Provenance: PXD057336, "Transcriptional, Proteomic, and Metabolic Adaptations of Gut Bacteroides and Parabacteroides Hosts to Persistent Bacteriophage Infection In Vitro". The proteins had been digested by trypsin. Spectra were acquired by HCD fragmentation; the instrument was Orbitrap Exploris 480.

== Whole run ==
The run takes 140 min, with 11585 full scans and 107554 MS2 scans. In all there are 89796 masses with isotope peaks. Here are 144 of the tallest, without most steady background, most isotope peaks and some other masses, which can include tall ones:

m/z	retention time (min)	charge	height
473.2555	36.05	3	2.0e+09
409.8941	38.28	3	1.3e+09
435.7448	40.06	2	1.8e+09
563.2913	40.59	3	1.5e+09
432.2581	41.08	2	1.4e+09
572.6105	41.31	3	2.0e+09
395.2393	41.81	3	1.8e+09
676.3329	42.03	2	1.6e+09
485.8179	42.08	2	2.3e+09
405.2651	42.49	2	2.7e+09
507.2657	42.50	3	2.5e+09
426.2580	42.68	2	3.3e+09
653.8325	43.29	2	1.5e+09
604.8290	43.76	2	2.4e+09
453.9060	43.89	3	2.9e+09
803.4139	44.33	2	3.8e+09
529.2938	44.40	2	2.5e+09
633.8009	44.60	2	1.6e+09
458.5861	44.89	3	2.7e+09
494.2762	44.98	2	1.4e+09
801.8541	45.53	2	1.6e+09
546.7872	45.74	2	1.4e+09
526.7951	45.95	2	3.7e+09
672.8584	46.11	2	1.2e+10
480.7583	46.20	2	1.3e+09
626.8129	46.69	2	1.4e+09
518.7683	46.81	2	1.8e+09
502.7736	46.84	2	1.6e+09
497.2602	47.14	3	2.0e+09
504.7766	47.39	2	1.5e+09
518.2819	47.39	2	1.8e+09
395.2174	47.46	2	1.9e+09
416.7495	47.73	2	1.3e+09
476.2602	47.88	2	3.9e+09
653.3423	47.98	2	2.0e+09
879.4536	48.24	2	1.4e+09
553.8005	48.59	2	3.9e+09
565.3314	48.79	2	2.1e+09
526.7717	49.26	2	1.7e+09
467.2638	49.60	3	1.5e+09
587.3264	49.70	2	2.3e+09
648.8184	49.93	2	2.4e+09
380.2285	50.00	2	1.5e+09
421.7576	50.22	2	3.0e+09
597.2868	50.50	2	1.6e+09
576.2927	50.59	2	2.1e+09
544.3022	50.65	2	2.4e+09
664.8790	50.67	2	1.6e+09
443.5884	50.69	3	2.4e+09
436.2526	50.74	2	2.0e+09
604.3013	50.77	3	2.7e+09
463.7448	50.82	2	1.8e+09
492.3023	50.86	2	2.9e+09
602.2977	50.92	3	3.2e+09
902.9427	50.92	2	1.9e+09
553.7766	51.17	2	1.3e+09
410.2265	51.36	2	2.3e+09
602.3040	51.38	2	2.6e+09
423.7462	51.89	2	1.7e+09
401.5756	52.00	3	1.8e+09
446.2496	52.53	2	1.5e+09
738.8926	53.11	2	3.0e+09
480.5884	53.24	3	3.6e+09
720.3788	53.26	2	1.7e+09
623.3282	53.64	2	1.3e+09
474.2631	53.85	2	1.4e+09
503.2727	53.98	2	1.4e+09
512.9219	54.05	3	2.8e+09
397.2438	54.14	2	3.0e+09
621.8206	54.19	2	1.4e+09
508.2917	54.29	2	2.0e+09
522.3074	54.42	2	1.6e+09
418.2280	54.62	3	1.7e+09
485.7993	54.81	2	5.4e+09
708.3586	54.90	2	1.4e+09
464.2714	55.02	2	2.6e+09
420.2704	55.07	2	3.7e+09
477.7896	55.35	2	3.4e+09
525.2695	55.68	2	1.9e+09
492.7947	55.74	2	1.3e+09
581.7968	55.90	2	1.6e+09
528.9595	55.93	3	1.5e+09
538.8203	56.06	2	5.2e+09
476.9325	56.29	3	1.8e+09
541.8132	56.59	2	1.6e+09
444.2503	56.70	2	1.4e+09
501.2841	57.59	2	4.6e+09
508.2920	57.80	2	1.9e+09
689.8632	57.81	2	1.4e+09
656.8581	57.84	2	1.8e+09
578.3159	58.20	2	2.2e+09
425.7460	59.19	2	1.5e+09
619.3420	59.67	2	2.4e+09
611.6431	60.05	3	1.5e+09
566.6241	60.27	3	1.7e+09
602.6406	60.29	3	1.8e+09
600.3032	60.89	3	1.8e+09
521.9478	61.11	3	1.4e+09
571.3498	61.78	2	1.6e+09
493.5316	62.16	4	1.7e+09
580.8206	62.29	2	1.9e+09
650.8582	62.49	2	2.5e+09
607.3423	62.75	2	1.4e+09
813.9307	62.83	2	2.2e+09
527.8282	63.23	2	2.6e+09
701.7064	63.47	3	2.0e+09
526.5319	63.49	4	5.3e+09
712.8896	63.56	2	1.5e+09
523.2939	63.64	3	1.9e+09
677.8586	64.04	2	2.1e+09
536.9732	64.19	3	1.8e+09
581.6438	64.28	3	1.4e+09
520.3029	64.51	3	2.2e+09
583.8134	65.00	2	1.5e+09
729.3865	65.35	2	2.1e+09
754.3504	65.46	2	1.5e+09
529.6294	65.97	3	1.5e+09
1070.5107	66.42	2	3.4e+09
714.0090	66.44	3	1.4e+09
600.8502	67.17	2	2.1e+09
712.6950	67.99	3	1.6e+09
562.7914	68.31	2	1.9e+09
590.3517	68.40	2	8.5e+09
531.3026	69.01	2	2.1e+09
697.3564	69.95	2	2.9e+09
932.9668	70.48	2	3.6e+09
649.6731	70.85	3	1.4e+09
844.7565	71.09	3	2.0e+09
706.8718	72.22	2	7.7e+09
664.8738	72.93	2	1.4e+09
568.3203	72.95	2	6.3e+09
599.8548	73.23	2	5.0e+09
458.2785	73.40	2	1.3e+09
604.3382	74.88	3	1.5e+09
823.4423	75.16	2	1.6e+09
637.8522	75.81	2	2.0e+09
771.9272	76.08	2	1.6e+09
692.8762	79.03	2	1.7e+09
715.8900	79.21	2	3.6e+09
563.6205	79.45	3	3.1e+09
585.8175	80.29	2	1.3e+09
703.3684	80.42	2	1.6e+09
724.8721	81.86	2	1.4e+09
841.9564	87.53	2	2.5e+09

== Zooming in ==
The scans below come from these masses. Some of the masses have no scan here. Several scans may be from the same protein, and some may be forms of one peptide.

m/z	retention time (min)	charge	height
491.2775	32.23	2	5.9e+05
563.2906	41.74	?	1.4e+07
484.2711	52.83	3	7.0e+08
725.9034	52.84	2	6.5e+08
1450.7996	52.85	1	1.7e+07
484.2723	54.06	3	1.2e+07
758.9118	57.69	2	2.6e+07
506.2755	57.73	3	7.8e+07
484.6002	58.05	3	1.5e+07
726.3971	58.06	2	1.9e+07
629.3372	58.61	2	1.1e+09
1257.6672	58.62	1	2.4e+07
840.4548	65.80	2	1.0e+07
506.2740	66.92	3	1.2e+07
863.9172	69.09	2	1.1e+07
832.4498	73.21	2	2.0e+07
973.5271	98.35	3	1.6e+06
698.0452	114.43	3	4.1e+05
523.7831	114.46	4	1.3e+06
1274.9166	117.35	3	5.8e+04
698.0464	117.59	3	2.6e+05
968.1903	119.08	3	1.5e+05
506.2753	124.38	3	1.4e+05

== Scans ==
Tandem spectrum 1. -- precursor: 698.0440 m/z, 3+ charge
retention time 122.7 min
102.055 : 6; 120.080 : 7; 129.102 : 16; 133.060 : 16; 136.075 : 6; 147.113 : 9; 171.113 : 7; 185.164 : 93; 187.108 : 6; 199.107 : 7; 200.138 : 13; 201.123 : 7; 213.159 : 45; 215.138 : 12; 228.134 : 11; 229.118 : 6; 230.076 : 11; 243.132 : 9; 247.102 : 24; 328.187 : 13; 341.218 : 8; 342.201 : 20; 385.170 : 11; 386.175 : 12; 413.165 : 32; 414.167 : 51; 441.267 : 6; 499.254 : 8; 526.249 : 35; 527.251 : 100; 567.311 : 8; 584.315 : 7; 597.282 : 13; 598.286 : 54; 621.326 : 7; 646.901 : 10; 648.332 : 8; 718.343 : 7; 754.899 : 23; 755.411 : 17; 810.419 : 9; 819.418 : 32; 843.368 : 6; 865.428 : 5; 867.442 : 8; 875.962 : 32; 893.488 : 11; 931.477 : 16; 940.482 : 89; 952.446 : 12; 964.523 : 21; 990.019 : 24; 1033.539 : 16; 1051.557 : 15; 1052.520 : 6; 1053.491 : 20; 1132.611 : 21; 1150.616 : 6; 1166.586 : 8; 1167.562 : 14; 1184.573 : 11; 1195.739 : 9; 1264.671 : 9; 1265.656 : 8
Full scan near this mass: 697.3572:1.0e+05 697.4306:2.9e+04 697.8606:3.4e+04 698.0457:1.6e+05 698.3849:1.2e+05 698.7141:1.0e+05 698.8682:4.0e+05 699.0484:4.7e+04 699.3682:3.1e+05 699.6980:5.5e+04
Ion assignments:
147.11	y1 +K
754.90	y14++
819.42	y15++ +E
875.96	y16++ +L
940.48	y17++ +E
990.02	y18++ +V
213.16	b2 +IV
342.20	b3 +E
129.10	y1-H2O
200.14	y2-H2O
201.12	y2-NH3
810.42	y15-H2O++
867.44	y16-NH3++
931.48	y17-H2O++
185.16	a2
102.06	E immonium
120.08	F immonium
Ranking:
1) IVELELTADEKEKFAASAK (0.90)
From: Malate dehydrogenase (mdh, A0A412NWD7, Bacteroides intestinalis)
Probable co-eluting peptide: VLDLIAHMASVNN/2 at m/z 698.87, with y1 133.06, y2 247.10, b3 328.19, b4 441.27, b8 893.49, b9 964.52, b10 1051.56, y11 1184.57, b12 1264.67

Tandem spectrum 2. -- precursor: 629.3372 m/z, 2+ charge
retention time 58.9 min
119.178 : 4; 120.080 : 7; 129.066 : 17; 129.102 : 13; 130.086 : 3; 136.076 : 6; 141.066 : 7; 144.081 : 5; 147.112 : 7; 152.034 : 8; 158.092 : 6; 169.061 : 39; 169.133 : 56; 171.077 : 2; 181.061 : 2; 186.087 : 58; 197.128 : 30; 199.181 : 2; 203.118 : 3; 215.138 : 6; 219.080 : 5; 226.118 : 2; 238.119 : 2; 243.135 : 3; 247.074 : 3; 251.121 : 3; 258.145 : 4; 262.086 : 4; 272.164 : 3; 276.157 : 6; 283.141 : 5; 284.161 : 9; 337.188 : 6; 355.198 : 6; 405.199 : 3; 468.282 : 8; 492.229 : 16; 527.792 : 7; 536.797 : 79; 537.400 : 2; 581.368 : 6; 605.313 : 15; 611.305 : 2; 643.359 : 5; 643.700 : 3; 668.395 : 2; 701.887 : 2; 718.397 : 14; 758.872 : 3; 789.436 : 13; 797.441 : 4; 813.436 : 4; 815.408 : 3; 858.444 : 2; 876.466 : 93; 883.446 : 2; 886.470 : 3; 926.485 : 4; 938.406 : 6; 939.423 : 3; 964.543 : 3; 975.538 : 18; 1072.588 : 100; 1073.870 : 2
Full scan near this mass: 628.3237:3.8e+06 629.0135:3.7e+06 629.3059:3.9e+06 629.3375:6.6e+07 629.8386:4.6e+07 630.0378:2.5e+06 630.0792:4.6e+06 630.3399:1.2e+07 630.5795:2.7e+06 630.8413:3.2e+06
Ion assignments:
147.11	y1 +K
276.16	y2 +E
405.20	y3 +E
492.23	y4 +S
605.31	y5 +L
718.40	y6 +L
789.44	y7 +A
876.47	y8 +S
975.54	y9 +V
1072.59	y10 +P
536.80	y10++
186.09	b2 +GQ
283.14	b3 +P
129.10	y1-H2O
130.09	y1-NH3
258.15	y2-H2O
527.79	y10-H2O++
169.06	b2-NH3
158.09	a2
169.13	int(PV-CO)
197.13	int(PV)
226.12	int(QP)
284.16	int(PVS)
355.20	int(PVSA)
468.28	int(PVSAL)
581.37	int(PVSALL)
Ranking:
1) GQPVSALLSEEK (0.99)
From: Malate dehydrogenase (mdh, A0A412NWD7, Bacteroides intestinalis)

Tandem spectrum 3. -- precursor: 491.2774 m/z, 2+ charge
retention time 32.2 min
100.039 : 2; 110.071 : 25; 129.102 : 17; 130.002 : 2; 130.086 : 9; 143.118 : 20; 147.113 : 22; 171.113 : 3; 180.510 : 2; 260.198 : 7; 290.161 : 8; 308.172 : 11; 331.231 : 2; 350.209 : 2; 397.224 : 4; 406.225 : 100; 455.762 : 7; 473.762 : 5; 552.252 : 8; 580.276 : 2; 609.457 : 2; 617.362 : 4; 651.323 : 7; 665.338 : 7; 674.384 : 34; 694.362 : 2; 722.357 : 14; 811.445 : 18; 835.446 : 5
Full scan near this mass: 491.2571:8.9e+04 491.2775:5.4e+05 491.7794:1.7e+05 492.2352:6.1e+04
Ion assignments:
147.11	y1 +K
260.20	y2 +L
331.23	y3 +A
617.36	y6 +TNA
674.38	y7 +G
811.45	y8 +H
406.23	y8++
455.76	y9++ +V
171.11	b2 +AV
308.17	b3 +H
580.28	b6 +GTN
651.32	b7 +A
722.36	b8 +A
835.45	b9 +L
129.10	y1-H2O
130.09	y1-NH3
397.22	y8-H2O++
290.16	b3-H2O
143.12	a2
694.36	a8
110.07	H immonium
Ranking:
1) AVHGTNAALK (0.99)
From: Malate dehydrogenase (mdh, A0A412NWD7, Bacteroides intestinalis)

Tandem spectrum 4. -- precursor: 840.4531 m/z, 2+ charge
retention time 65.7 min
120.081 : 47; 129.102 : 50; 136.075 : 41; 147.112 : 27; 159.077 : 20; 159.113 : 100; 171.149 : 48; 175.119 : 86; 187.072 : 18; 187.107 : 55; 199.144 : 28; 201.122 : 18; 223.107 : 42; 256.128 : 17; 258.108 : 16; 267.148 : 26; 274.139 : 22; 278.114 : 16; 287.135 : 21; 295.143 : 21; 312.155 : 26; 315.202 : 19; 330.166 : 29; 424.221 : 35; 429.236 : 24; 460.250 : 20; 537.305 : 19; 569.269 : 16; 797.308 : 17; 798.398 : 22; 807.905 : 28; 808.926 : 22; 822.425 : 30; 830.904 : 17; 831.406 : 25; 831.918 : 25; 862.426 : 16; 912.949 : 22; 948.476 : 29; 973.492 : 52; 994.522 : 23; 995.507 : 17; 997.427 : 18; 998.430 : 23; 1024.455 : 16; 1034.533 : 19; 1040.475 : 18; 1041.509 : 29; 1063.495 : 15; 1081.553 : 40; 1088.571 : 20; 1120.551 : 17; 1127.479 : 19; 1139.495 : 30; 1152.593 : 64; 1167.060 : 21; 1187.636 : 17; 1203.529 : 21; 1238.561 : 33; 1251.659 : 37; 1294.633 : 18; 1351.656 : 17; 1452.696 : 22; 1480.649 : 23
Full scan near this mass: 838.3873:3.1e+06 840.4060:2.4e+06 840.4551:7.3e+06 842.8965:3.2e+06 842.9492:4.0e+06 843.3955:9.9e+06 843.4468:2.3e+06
Ion assignments:
147.11	y1 +K
994.52	y10
1081.55	y11 +S
1152.59	y12 +A
1251.66	y13 +V
201.12	b2 +LS
330.17	b3 +E
429.24	b4 +V
129.10	y1-H2O
312.16	b3-H2O
Ranking:
1) LSEVVASTM[Oxidation]VGGATLTK (0.90)
From: Malate dehydrogenase (mdh, A0A412NWD7, Bacteroides intestinalis)
Probable co-eluting peptide: SVSYDAATGTLTIVDSNDKSVSC[Carbamidomethyl]K/3 at m/z 840.07, with b2 187.11, b3 274.14, y10 1139.50, y11 1238.56, y12 1351.66, y13 1452.70

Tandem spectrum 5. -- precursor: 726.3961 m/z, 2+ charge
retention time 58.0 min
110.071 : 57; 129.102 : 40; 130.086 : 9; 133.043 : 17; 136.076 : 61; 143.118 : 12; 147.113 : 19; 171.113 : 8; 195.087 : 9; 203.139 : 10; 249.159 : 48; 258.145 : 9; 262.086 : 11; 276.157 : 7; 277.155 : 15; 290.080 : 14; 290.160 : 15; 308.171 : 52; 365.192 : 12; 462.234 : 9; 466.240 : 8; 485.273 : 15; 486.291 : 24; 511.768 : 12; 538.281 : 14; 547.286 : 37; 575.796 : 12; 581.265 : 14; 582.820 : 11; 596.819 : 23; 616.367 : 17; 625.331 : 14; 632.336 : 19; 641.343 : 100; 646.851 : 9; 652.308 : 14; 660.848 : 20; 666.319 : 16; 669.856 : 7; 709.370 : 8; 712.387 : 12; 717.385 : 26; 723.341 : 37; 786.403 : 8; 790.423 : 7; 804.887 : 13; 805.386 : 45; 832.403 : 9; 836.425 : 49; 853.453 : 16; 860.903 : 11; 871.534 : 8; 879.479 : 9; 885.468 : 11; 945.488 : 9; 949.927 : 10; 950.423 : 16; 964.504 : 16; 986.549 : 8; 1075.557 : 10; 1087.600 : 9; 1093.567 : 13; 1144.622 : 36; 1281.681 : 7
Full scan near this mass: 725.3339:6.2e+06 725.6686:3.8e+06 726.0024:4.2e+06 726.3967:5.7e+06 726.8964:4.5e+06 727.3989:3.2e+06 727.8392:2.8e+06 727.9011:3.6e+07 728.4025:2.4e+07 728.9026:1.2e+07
Relative to scan 3, this peptide measures about 470.24 Da heavier. Recurring here: that scan's b2 and b3. Moved by the same mass, divided by the ion's charge: that scan's y6 to 1087.60 (y11 here), y7 to 1144.62 (y12 here), y8 to 1281.68 (y13 here), y8++ to 641.34 (y13++ here).
Ion assignments:
203.14	y2 +AL
616.37	y6
986.55	y10
1087.60	y11 +T
1144.62	y12 +G
1281.68	y13 +H
641.34	y13++
171.11	b2 +AV
308.17	b3 +H
365.19	b4 +G
466.24	b5 +T
581.27	b6 +N[Deamidated]
652.31	b7 +A
723.34	b8 +A
836.43	b9 +L
1093.57	b11 +KE
547.29	b11++
596.82	b12++ +V
625.33	b13++ +G
660.85	b14++ +A
632.34	y13-H2O++
290.16	b3-H2O
1075.56	b11-H2O
538.28	b11-H2O++
143.12	a2
717.39	precursor-H2O++
195.09	int(HG)
258.15	int(KE)
110.07	H immonium
Ranking:
1) AVHGTN[Deamidated]AALKEVGAL (0.99)
From: Malate dehydrogenase (mdh, A0A412NWD7, Bacteroides intestinalis)

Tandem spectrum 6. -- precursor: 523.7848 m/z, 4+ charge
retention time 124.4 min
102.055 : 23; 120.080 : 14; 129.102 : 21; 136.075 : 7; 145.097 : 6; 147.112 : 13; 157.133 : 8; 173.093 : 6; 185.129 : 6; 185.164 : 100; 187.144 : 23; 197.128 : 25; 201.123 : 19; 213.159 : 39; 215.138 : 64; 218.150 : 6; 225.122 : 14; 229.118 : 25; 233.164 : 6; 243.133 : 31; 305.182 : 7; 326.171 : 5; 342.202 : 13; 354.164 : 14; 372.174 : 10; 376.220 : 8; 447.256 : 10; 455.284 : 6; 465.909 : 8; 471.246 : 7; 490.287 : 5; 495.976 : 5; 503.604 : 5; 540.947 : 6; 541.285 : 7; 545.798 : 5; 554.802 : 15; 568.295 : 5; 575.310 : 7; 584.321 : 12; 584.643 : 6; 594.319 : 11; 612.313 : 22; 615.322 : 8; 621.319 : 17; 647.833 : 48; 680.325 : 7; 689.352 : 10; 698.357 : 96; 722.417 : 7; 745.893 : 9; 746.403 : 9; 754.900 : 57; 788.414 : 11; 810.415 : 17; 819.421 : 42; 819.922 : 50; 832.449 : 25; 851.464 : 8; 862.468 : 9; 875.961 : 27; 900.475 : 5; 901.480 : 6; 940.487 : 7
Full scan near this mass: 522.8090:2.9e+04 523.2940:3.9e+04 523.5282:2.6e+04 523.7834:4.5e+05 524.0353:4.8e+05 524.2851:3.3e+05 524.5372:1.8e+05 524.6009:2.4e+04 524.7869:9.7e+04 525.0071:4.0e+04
Same neutral mass as scan 1, at another charge, but 2 min later. Recurring here: scan 1's b2, b3, y1, y14++, y15++, y16++ and y17++.
Ion assignments:
147.11	y1 +K
218.15	y2 +A
305.18	y3 +S
376.22	y4 +A
447.26	y5 +A
594.32	y6 +F
722.42	y7 +K
851.46	y8 +E
490.29	y9++ +K
554.80	y10++ +E
612.31	y11++ +D
647.83	y12++ +A
698.36	y13++ +T
465.91	y13+++
754.90	y14++ +L
503.60	y14+++
819.42	y15++ +E
875.96	y16++ +L
940.49	y17++ +E
213.16	b2 +IV
342.20	b3 +E
455.28	b4 +L
584.32	b5 +E
129.10	y1-H2O
201.12	y2-NH3
545.80	y10-H2O++
689.35	y13-H2O++
745.89	y14-H2O++
810.42	y15-H2O++
185.16	a2
145.10	int(TA-CO)
173.09	int(TA)
187.14	int(LT-CO)
197.13	int(LT-H2O)
215.14	int(LT)
225.12	int(EL-H2O)
229.12	int(VE)
243.13	int(EL)
354.16	int(ELE-H2O)
372.17	int(ELE)
471.25	int(VELE)
102.06	E immonium
120.08	F immonium
819.92	y15++ M+1
Ranking:
1) IVELELTADEKEKFAASAK (0.99)
From: Malate dehydrogenase (mdh, A0A412NWD7, Bacteroides intestinalis)

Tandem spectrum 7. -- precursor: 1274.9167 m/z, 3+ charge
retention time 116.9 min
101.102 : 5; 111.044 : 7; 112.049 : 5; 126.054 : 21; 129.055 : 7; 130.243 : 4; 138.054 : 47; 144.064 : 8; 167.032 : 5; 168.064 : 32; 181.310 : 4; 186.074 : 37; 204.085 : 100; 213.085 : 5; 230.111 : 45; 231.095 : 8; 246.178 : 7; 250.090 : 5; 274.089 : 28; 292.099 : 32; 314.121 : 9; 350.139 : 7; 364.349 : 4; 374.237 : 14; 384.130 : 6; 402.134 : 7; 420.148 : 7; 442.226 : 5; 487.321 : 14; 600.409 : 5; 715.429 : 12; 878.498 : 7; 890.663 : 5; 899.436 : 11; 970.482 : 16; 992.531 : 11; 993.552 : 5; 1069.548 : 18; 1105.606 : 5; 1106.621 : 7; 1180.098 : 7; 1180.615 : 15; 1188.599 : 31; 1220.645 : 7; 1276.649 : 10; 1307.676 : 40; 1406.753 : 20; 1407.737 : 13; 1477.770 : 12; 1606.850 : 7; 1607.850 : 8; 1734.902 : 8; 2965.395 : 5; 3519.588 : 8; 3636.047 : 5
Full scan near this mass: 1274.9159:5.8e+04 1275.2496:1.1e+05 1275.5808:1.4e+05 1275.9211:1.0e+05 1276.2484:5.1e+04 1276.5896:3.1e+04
Ion assignments: no assignments
Ranking: none found

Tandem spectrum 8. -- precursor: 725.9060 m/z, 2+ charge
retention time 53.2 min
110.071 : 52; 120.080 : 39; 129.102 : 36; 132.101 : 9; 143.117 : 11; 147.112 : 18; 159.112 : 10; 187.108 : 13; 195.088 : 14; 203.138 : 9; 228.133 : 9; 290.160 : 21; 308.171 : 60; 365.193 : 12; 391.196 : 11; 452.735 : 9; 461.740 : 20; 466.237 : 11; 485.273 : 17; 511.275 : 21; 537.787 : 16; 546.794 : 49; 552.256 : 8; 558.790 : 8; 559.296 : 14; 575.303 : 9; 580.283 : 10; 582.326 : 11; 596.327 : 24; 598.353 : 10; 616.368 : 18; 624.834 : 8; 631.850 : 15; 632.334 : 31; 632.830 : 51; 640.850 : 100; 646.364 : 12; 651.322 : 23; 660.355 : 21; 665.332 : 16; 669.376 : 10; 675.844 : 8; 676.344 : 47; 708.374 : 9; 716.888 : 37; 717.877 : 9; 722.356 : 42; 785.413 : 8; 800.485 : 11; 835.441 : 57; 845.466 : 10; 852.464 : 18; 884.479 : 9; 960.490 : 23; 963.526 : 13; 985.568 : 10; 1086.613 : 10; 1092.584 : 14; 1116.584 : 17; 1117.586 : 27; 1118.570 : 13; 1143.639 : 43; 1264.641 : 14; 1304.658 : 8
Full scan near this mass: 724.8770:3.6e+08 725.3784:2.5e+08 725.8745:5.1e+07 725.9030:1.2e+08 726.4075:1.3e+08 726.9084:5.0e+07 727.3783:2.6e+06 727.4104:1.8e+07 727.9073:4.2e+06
Relative to scan 5, this peptide measures about 0.98 Da lighter. Recurring here: scan 5's b3, b4, b5, y2 and y6. Moved by the same mass: scan 5's b6 to 580.28, b7 to 651.32, b8 to 722.36, b9 to 835.44, b11 to 1092.58.
Ion assignments:
132.10	y1 +L
203.14	y2 +A
616.37	y6
800.49	y8 +AL
985.57	y10 +NA
1086.61	y11 +T
1143.64	y12 +G
640.85	y13++ +H
308.17	b3 +AVH
365.19	b4 +G
466.24	b5 +T
580.28	b6 +N
651.32	b7 +A
722.36	b8 +A
835.44	b9 +L
963.53	b10 +K
1092.58	b11 +E
546.79	b11++
596.33	b12++ +V
624.83	b13++ +G
660.36	b14++ +A
598.35	y6-H2O
631.85	y13-H2O++
632.33	y13-NH3++
290.16	b3-H2O
537.79	b11-H2O++
143.12	a2
195.09	int(HG)
228.13	int(VGA)
110.07	H immonium
Ranking:
1) AVHGTNAALKEVGAL (0.99)
From: Malate dehydrogenase (mdh, A0A412NWD7, Bacteroides intestinalis)

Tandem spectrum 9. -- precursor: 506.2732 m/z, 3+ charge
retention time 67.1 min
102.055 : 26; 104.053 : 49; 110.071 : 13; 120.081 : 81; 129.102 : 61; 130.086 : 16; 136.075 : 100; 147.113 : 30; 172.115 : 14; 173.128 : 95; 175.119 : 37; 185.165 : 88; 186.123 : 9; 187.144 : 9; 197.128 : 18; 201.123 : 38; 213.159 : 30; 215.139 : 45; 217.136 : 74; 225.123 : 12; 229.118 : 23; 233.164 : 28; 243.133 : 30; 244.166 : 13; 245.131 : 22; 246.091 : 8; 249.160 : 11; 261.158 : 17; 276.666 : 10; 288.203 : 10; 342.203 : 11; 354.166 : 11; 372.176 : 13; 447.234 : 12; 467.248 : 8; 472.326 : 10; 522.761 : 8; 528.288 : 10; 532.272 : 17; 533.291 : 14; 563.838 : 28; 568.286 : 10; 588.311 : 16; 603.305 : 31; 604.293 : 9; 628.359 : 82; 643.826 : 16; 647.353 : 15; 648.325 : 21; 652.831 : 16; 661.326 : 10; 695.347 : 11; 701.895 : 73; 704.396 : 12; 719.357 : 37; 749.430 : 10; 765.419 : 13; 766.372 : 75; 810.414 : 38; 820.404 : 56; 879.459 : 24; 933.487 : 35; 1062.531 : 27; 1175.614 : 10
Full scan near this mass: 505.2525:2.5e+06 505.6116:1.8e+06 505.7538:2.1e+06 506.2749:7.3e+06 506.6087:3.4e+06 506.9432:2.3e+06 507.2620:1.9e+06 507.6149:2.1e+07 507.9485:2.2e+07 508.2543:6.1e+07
Compared with scan 6, the neutral mass is about 575.31 Da lighter. Shared peaks include scan 6's b2, b3 and y1. Shifted by that mass, divided by the ion's charge: that scan's y14++ to 467.25 (y8++ here), y16++ to 588.31 (y10++ here), y17++ to 652.83 (y11++ here).
Ion assignments:
147.11	y1 +K
533.29	y4 +EKE
648.33	y5 +D
719.36	y6 +A
820.40	y7 +T
933.49	y8 +L
467.25	y8++
1062.53	y9 +E
1175.61	y10 +L
588.31	y10++
652.83	y11++ +E
213.16	b2 +IV
342.20	b3 +E
129.10	y1-H2O
130.09	y1-NH3
522.76	y9-H2O++
643.83	y11-H2O++
185.17	a2
354.17	int(ELE-H2O)
372.18	int(ELE)
102.06	E immonium
Ranking:
1) IVELELTADEKEK (0.99)
From: Malate dehydrogenase (mdh, A0A412NWD7, Bacteroides intestinalis)

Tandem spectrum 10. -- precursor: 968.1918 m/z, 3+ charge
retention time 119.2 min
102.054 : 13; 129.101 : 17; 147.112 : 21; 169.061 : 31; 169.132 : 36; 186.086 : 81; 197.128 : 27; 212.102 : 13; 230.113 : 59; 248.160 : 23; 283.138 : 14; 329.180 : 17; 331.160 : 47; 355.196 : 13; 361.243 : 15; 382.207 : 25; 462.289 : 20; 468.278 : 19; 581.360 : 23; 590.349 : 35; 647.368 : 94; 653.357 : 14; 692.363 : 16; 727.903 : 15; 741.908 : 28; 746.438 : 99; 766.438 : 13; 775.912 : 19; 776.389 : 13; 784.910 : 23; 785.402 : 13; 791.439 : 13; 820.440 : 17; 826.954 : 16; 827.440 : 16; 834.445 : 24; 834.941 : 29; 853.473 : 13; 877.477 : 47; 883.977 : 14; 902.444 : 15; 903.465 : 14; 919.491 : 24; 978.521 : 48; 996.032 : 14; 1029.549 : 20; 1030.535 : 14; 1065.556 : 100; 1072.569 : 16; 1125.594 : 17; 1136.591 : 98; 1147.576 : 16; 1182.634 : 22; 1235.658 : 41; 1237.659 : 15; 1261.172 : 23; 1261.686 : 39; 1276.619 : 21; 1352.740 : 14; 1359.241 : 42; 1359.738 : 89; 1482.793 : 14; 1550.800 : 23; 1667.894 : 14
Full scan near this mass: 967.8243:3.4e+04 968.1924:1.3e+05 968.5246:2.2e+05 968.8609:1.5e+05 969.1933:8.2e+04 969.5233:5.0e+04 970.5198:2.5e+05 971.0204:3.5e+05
Compared with scan 2, the neutral mass is about 1644.89 Da heavier. The peaks in common include scan 2's b2, b3 and y1. Moved by the same mass, divided by the ion's charge: that scan's y10++ to 1359.24 (y27++ here).
Ion assignments:
147.11	y1 +K
248.16	y2 +T
361.24	y3 +L
462.29	y4 +T
590.35	y6 +GA
647.37	y7 +G
746.44	y8 +V
877.48	y9 +M
978.52	y10 +T
1065.56	y11 +S
1136.59	y12 +A
1235.66	y13 +V
1550.80	y16 +SEV
775.91	y16++
1125.59	y22++
1261.17	y25++ +SAL
1359.24	y27++ +PV
186.09	b2 +GQ
283.14	b3 +P
382.21	b4 +V
653.36	b7 +SAL
766.44	b8 +L
853.47	b9 +S
1352.74	b13
784.91	b15++ +SE
1667.89	b16 +V
834.45	b16++
883.98	b17++ +V
919.49	b18++ +A
129.10	y1-H2O
169.06	b2-NH3
776.39	b15-NH3++
169.13	int(PV-CO)
197.13	int(PV)
212.10	int(GAT-H2O)
230.11	int(GAT)
355.20	int(PVSA)
468.28	int(PVSAL)
581.36	int(PVSALL)
102.05	E immonium
834.94	b16++ M+1
1359.74	y27++ M+1
Ranking:
1) GQPVSALLSEEKLSEVVASTMVGGATLTK (0.90)
From: Malate dehydrogenase (mdh, A0A412NWD7, Bacteroides intestinalis)

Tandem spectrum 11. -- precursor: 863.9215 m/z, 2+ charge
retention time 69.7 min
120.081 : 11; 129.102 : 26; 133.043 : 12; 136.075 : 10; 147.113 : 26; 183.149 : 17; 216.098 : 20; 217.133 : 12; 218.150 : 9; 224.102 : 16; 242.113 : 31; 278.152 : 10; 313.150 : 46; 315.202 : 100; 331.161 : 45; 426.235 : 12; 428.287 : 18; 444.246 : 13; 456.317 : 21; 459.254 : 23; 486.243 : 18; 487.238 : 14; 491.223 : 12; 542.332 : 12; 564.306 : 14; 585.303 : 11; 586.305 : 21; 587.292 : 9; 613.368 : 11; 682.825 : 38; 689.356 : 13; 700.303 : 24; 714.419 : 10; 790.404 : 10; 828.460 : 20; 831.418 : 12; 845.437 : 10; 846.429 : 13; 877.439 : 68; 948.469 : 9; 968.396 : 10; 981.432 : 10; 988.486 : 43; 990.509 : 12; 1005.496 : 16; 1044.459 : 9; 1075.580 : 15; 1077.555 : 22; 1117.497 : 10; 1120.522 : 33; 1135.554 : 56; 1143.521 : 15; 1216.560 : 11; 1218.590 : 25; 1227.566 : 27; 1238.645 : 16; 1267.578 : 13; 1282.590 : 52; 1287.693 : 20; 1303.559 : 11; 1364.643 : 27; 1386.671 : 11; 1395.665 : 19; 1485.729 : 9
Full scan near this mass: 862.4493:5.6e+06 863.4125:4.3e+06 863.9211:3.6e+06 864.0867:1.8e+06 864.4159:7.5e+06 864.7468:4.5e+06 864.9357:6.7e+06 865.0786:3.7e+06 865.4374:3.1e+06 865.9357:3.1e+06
Ion assignments:
147.11	y1 +K
218.15	y2 +A
315.20	y3 +P
428.29	y4 +L
542.33	y5 +N
613.37	y6 +A
714.42	y7 +T
828.46	y8 +N
988.49	y9 +C[Carbamidomethyl]
1135.55	y10 +F
1282.59	y11 +M[Oxidation]
1395.67	y12 +I
331.16	b4
444.25	b5 +I
129.10	y1-H2O
1218.59	y11-CH4SO
242.11	b3-H2O
313.15	b4-H2O
426.24	b5-H2O
831.42	precursor-CH4SO++
216.10	int(NT)
120.08	F immonium
133.04	C(cam) immonium
Ranking:
1) GTTAIM[Oxidation]FC[Carbamidomethyl]NTANLPAK picked at isotope +1 (0.90)
From: Large ribosomal subunit protein uL10 (DWW10_11915, A0A412Y7T7, Bacteroides intestinalis)
Probable co-eluting peptide: VTPM[Oxidation]HGGQGYVC[Carbamidomethyl]PISLPAYQAAEK/3 at m/z 864.08, with y8 877.44, b10 1044.46, y10 1077.56, b11 1143.52, y12 1287.69, b12 1303.56

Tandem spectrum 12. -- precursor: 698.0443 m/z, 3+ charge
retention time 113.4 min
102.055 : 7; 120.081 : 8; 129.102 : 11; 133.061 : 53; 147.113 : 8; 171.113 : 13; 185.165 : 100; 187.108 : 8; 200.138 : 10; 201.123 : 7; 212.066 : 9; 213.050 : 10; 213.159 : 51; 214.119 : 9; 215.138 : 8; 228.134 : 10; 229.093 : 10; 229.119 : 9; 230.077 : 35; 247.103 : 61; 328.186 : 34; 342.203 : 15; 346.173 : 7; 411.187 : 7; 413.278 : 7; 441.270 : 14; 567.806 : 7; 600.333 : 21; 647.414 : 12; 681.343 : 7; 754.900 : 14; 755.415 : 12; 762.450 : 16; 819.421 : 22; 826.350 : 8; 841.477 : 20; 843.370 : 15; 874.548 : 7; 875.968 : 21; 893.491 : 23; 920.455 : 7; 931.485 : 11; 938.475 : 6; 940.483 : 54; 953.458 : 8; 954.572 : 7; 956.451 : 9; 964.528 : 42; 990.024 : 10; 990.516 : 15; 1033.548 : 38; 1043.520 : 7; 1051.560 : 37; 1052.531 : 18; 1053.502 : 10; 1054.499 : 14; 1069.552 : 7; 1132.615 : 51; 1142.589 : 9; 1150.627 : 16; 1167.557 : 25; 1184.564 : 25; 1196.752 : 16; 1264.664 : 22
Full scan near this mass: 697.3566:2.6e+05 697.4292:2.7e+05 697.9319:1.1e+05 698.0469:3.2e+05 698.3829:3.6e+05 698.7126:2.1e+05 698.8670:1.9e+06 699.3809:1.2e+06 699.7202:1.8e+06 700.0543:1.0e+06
The same precursor as scan 1, but 9 min earlier. Recurring here: scan 1's b2, b3, y1, y14++, y15++, y16++, y17++ and y18++.
Ion assignments:
147.11	y1 +K
754.90	y14++
819.42	y15++ +E
875.97	y16++ +L
940.48	y17++ +E
990.02	y18++ +V
213.16	b2 +IV
342.20	b3 +E
129.10	y1-H2O
200.14	y2-H2O
201.12	y2-NH3
931.49	y17-H2O++
185.17	a2
102.06	E immonium
120.08	F immonium
Ranking:
1) IVELELTADEKEKFAASAK (0.90)
From: Malate dehydrogenase (mdh, A0A412NWD7, Bacteroides intestinalis)
Probable co-eluting peptide: VLDLIAHMASVNN/2 at m/z 698.87, with y1 133.06, y2 247.10, b3 328.19, y3 346.17, b4 441.27, b7 762.45, b8 893.49, b9 964.53, b10 1051.56, y10 1069.55, b11 1150.63, y11 1184.56, b12 1264.66

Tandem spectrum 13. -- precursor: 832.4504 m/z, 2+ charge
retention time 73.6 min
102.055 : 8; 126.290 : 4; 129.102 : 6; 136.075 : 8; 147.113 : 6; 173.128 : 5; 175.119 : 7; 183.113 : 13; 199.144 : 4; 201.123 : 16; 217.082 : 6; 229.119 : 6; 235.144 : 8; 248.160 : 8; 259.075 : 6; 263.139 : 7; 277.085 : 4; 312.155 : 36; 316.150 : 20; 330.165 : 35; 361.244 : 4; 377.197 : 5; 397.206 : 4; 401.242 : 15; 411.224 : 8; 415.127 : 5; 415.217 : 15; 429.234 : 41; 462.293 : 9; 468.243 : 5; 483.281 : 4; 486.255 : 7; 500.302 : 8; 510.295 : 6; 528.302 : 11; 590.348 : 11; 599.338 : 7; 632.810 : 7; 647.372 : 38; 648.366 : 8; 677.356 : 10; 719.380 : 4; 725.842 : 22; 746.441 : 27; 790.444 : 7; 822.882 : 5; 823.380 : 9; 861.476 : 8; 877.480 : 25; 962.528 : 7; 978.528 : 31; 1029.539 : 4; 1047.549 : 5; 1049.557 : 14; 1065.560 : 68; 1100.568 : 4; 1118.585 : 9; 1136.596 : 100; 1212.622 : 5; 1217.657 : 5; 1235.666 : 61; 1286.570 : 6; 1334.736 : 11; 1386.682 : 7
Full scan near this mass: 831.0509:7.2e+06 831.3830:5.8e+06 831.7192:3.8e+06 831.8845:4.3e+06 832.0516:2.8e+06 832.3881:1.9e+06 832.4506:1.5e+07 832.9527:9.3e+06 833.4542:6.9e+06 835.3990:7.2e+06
Compared with scan 4, the neutral mass is about 16.01 Da lighter. Shared peaks include scan 4's b2, b3, b4 and y1. Shifted by that mass: that scan's y10 to 978.53, y11 to 1065.56, y12 to 1136.60, y13 to 1235.67.
Ion assignments:
147.11	y1 +K
248.16	y2 +T
361.24	y3 +L
462.29	y4 +T
590.35	y6 +GA
647.37	y7 +G
746.44	y8 +V
877.48	y9 +M
978.53	y10 +T
1065.56	y11 +S
1136.60	y12 +A
1235.67	y13 +V
1334.74	y14 +V
201.12	b2 +LS
330.17	b3 +E
429.23	b4 +V
528.30	b5 +V
599.34	b6 +A
129.10	y1-H2O
1047.55	y11-H2O
1118.59	y12-H2O
1217.66	y13-H2O
183.11	b2-H2O
312.16	b3-H2O
411.22	b4-H2O
510.30	b5-H2O
173.13	a2
401.24	a4
199.14	int(VV)
217.08	int(SE)
229.12	int(EV)
316.15	int(SEV)
415.22	int(SEVV)
102.06	E immonium
Ranking:
1) LSEVVASTMVGGATLTK (0.99)
From: Malate dehydrogenase (mdh, A0A412NWD7, Bacteroides intestinalis)
Probable co-eluting peptide: EM[Oxidation]SSYSTALSSLTGGR/2 at m/z 831.88, with y1 175.12, b2 277.09, y7 677.36, y8 790.44, y9 861.48, y10 962.53, y11 1049.56, y12 1212.62, y14 1386.68

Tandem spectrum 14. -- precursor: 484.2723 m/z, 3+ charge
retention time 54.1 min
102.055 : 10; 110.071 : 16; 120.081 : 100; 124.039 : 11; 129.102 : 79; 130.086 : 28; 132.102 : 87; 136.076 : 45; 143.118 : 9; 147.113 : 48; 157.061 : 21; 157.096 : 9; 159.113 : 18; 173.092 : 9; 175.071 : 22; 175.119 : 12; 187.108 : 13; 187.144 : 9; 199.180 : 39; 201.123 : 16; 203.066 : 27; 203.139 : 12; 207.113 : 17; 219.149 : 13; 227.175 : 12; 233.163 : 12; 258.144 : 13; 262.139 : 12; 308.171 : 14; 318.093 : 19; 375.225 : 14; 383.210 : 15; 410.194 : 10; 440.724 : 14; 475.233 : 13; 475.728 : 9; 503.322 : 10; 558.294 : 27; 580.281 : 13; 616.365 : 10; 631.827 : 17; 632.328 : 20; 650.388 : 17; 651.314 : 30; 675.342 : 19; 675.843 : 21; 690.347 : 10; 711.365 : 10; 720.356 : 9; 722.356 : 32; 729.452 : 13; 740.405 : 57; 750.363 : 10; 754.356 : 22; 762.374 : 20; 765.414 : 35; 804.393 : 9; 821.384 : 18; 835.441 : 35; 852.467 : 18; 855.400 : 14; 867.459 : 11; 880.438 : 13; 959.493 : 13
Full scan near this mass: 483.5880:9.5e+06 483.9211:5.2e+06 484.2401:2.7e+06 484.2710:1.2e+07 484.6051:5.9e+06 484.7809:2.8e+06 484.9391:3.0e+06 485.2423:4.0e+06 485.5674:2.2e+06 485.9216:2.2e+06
The same neutral mass as scan 8, at another charge. Recurring here: scan 8's b3, b6, b7, b8, b9, y1, y2 and y6.
Ion assignments:
132.10	y1 +L
203.14	y2 +A
616.37	y6
729.45	y7 +L
308.17	b3 +AVH
580.28	b6 +GTN
651.31	b7 +A
722.36	b8 +A
835.44	b9 +L
143.12	a2
102.06	E immonium
110.07	H immonium
Ranking:
1) AVHGTNAALKEVGAL (0.99)
From: Malate dehydrogenase (mdh, A0A412NWD7, Bacteroides intestinalis)

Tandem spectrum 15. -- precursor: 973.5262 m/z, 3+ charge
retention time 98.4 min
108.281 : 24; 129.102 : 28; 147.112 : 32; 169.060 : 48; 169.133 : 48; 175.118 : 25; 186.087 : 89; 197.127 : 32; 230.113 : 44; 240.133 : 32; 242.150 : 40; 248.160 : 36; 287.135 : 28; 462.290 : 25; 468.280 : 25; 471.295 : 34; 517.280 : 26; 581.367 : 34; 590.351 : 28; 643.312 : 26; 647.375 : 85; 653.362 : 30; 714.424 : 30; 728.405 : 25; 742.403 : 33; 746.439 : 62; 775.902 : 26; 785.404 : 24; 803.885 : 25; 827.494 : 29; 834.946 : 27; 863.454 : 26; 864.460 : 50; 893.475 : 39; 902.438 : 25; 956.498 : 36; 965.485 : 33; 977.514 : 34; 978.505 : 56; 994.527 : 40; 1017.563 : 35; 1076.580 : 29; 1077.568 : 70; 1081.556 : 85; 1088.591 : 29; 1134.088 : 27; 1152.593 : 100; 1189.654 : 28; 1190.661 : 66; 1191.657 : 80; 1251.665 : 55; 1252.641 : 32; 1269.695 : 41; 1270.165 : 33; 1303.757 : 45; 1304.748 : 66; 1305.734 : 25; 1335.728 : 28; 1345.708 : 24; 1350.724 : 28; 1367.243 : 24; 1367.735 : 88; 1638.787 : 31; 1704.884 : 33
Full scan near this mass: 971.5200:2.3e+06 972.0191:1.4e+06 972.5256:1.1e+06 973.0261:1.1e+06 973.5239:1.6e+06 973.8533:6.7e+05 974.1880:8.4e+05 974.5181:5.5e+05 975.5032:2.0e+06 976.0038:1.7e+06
Against scan 10, the neutral mass is about 16.00 Da heavier. Shared peaks include scan 10's b2, b7, y1, y2, y4, y6, y7 and y8. Shifted by that mass: that scan's y9 to 893.48, y10 to 994.53, y11 to 1081.56, y12 to 1152.59, y13 to 1251.67.
Ion assignments:
147.11	y1 +K
248.16	y2 +T
462.29	y4 +TL
590.35	y6 +GA
647.38	y7 +G
746.44	y8 +V
893.48	y9 +M[Oxidation]
994.53	y10 +T
1081.56	y11 +S
1152.59	y12 +A
1251.67	y13 +V
1350.72	y14 +V
1367.24	y27++
186.09	b2 +GQ
653.36	b7
129.10	y1-H2O
1017.56	y11-CH4SO
1088.59	y12-CH4SO
169.06	b2-NH3
965.49	b10-NH3
1335.73	b13-NH3
775.90	b15-H2O++
230.11	int(GAT)
287.14	int(GGAT)
468.28	int(PVSAL)
581.37	int(PVSALL)
Ranking:
1) GQPVSALLSEEKLSEVVASTM[Oxidation]VGGATLTK (0.90)
From: Malate dehydrogenase (mdh, A0A412NWD7, Bacteroides intestinalis)

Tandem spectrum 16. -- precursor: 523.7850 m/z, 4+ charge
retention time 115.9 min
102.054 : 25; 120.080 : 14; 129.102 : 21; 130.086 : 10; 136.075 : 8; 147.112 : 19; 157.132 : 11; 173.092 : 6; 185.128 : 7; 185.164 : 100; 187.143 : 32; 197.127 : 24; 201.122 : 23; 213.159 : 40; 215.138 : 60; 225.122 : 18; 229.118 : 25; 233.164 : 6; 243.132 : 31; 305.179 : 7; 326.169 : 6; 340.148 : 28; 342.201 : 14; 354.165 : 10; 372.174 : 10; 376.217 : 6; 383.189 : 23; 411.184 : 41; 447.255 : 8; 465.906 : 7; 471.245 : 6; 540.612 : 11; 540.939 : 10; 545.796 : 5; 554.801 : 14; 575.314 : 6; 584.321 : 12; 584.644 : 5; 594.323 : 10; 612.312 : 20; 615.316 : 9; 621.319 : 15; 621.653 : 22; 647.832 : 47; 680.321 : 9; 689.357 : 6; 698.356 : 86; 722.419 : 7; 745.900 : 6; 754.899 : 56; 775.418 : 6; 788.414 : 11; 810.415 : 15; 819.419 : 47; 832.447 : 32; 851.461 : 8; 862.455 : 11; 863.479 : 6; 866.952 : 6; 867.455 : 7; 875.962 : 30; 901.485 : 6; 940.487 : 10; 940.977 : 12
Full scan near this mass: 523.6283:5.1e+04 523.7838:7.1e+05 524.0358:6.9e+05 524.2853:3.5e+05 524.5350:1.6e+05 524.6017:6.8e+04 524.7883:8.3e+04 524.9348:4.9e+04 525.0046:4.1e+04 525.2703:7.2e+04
The same neutral mass as scan 12, at another charge, but 2 min later. Shared peaks include that scan's b2, b3, y1, y14++, y15++, y16++ and y17++.
Ion assignments:
147.11	y1 +K
305.18	y3 +SA
376.22	y4 +A
447.26	y5 +A
594.32	y6 +F
722.42	y7 +K
851.46	y8 +E
554.80	y10++ +EK
612.31	y11++ +D
647.83	y12++ +A
698.36	y13++ +T
465.91	y13+++
754.90	y14++ +L
819.42	y15++ +E
875.96	y16++ +L
940.49	y17++ +E
213.16	b2 +IV
342.20	b3 +E
584.32	b5 +LE
129.10	y1-H2O
130.09	y1-NH3
201.12	y2-NH3
545.80	y10-H2O++
689.36	y13-H2O++
745.90	y14-H2O++
810.42	y15-H2O++
866.95	y16-H2O++
867.46	y16-NH3++
185.16	a2
173.09	int(TA)
187.14	int(LT-CO)
197.13	int(LT-H2O)
215.14	int(LT)
225.12	int(EL-H2O)
229.12	int(VE)
243.13	int(EL)
354.17	int(ELE-H2O)
372.17	int(ELE)
471.25	int(VELE)
102.05	E immonium
120.08	F immonium
Ranking:
1) IVELELTADEKEKFAASAK (0.99)
From: Malate dehydrogenase (mdh, A0A412NWD7, Bacteroides intestinalis)

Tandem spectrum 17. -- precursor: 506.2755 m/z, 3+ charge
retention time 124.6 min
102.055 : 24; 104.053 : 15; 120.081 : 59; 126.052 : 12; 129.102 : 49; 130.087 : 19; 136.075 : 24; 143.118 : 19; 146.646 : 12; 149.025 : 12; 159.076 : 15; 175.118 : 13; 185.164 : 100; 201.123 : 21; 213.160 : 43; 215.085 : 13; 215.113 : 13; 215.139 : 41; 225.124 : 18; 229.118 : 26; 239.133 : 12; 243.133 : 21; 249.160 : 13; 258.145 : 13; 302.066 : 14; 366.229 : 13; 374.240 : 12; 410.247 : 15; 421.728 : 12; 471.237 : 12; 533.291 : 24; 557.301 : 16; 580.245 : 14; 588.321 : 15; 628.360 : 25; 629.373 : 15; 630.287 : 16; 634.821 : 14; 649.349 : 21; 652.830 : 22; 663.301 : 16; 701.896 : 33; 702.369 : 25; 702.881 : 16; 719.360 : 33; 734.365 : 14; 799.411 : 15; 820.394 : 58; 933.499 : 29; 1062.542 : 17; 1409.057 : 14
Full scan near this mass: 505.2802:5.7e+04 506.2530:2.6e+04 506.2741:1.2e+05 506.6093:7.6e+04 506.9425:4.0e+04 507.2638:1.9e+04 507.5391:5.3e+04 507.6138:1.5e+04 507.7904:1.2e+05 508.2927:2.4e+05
Same precursor as scan 9, but 57 min later. Recurring here: scan 9's b2, y4, y6, y7, y8, y9, y10++ and y11++.
Ion assignments:
533.29	y4
719.36	y6 +AD
820.39	y7 +T
933.50	y8 +L
1062.54	y9 +E
588.32	y10++ +L
652.83	y11++ +E
702.37	y12++ +V
213.16	b2 +IV
129.10	y1-H2O
130.09	y1-NH3
258.15	y2-H2O
185.16	a2
102.06	E immonium
Ranking:
1) IVELELTADEKEK (0.99)
From: Malate dehydrogenase (mdh, A0A412NWD7, Bacteroides intestinalis)

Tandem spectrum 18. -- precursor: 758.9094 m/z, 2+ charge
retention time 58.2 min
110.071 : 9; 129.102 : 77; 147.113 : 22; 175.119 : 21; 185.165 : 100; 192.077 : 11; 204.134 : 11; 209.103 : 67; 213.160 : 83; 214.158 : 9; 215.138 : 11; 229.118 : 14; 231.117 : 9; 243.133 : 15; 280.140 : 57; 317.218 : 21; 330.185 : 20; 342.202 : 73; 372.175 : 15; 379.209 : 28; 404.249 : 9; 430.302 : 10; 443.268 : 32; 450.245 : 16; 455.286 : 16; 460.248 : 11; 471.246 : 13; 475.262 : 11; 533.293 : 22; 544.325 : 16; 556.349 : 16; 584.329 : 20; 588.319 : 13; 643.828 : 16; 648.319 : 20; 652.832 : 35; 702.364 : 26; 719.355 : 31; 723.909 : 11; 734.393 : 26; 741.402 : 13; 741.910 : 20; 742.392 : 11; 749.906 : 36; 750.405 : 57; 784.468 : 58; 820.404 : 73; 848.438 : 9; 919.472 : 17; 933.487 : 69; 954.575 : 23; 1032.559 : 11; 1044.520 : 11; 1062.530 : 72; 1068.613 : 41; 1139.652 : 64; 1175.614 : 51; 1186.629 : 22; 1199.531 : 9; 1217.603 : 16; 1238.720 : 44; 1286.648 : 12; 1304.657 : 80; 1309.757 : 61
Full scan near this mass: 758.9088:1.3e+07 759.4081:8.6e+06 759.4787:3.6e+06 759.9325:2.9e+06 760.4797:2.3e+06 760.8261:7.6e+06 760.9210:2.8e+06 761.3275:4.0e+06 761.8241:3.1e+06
Same neutral mass as scan 17, in a different charge state, but 66 min earlier. The peaks in common include that scan's b2, y4, y6, y7, y8, y9, y11++ and y12++.
Ion assignments:
147.11	y1 +K
404.25	y3 +KE
533.29	y4 +E
648.32	y5 +D
719.36	y6 +A
820.40	y7 +T
933.49	y8 +L
1062.53	y9 +E
1175.61	y10 +L
1304.66	y11 +E
652.83	y11++
702.36	y12++ +V
213.16	b2 +IV
342.20	b3 +E
455.29	b4 +L
584.33	b5 +E
129.10	y1-H2O
1044.52	y9-H2O
1286.65	y11-H2O
643.83	y11-H2O++
185.17	a2
749.91	precursor-H2O++
215.14	int(LT)
229.12	int(VE)
243.13	int(EL)
372.18	int(ELE)
471.25	int(VELE)
750.41	precursor-H2O++ M+1
Ranking:
1) IVELELTADEKEK (0.99)
From: Malate dehydrogenase (mdh, A0A412NWD7, Bacteroides intestinalis)

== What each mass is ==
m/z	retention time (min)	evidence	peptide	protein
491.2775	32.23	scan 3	AVHGTNAALK	mdh
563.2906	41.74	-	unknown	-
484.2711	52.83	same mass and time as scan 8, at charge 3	AVHGTNAALKEVGAL	mdh
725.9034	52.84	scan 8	AVHGTNAALKEVGAL	mdh
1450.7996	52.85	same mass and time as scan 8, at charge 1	AVHGTNAALKEVGAL	mdh
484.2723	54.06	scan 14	AVHGTNAALKEVGAL	mdh
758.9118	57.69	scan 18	IVELELTADEKEK	mdh
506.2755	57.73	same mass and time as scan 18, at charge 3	IVELELTADEKEK	mdh
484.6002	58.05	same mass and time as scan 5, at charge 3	AVHGTN[Deamidated]AALKEVGAL	mdh
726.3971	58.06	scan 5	AVHGTN[Deamidated]AALKEVGAL	mdh
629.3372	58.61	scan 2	GQPVSALLSEEK	mdh
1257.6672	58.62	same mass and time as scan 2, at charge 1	GQPVSALLSEEK	mdh
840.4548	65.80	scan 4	LSEVVASTM[Oxidation]VGGATLTK	mdh
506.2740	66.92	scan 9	IVELELTADEKEK	mdh
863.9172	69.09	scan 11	GTTAIM[Oxidation]FC[Carbamidomethyl]NTANLPAK picked at isotope +1	Large ribosomal subunit protein uL10 (A0A412Y7T7)
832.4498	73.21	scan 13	LSEVVASTMVGGATLTK	mdh
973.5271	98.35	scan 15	GQPVSALLSEEKLSEVVASTM[Oxidation]VGGATLTK	mdh
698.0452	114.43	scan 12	IVELELTADEKEKFAASAK	mdh
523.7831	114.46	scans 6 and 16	IVELELTADEKEKFAASAK	mdh
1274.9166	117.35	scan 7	unknown	-
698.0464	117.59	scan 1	IVELELTADEKEKFAASAK	mdh
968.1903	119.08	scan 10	GQPVSALLSEEKLSEVVASTMVGGATLTK	mdh
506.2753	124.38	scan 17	IVELELTADEKEK	mdh

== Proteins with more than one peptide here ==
- Scans 1, 2, 3, 4, 5, 6, 8, 9, 10, 12, 13, 14, 15, 16, 17 and 18: 7 peptides of Malate dehydrogenase (mdh, A0A412NWD7, Bacteroides intestinalis). These scans cover residues 192-220 and 280-313 of its 313 residues.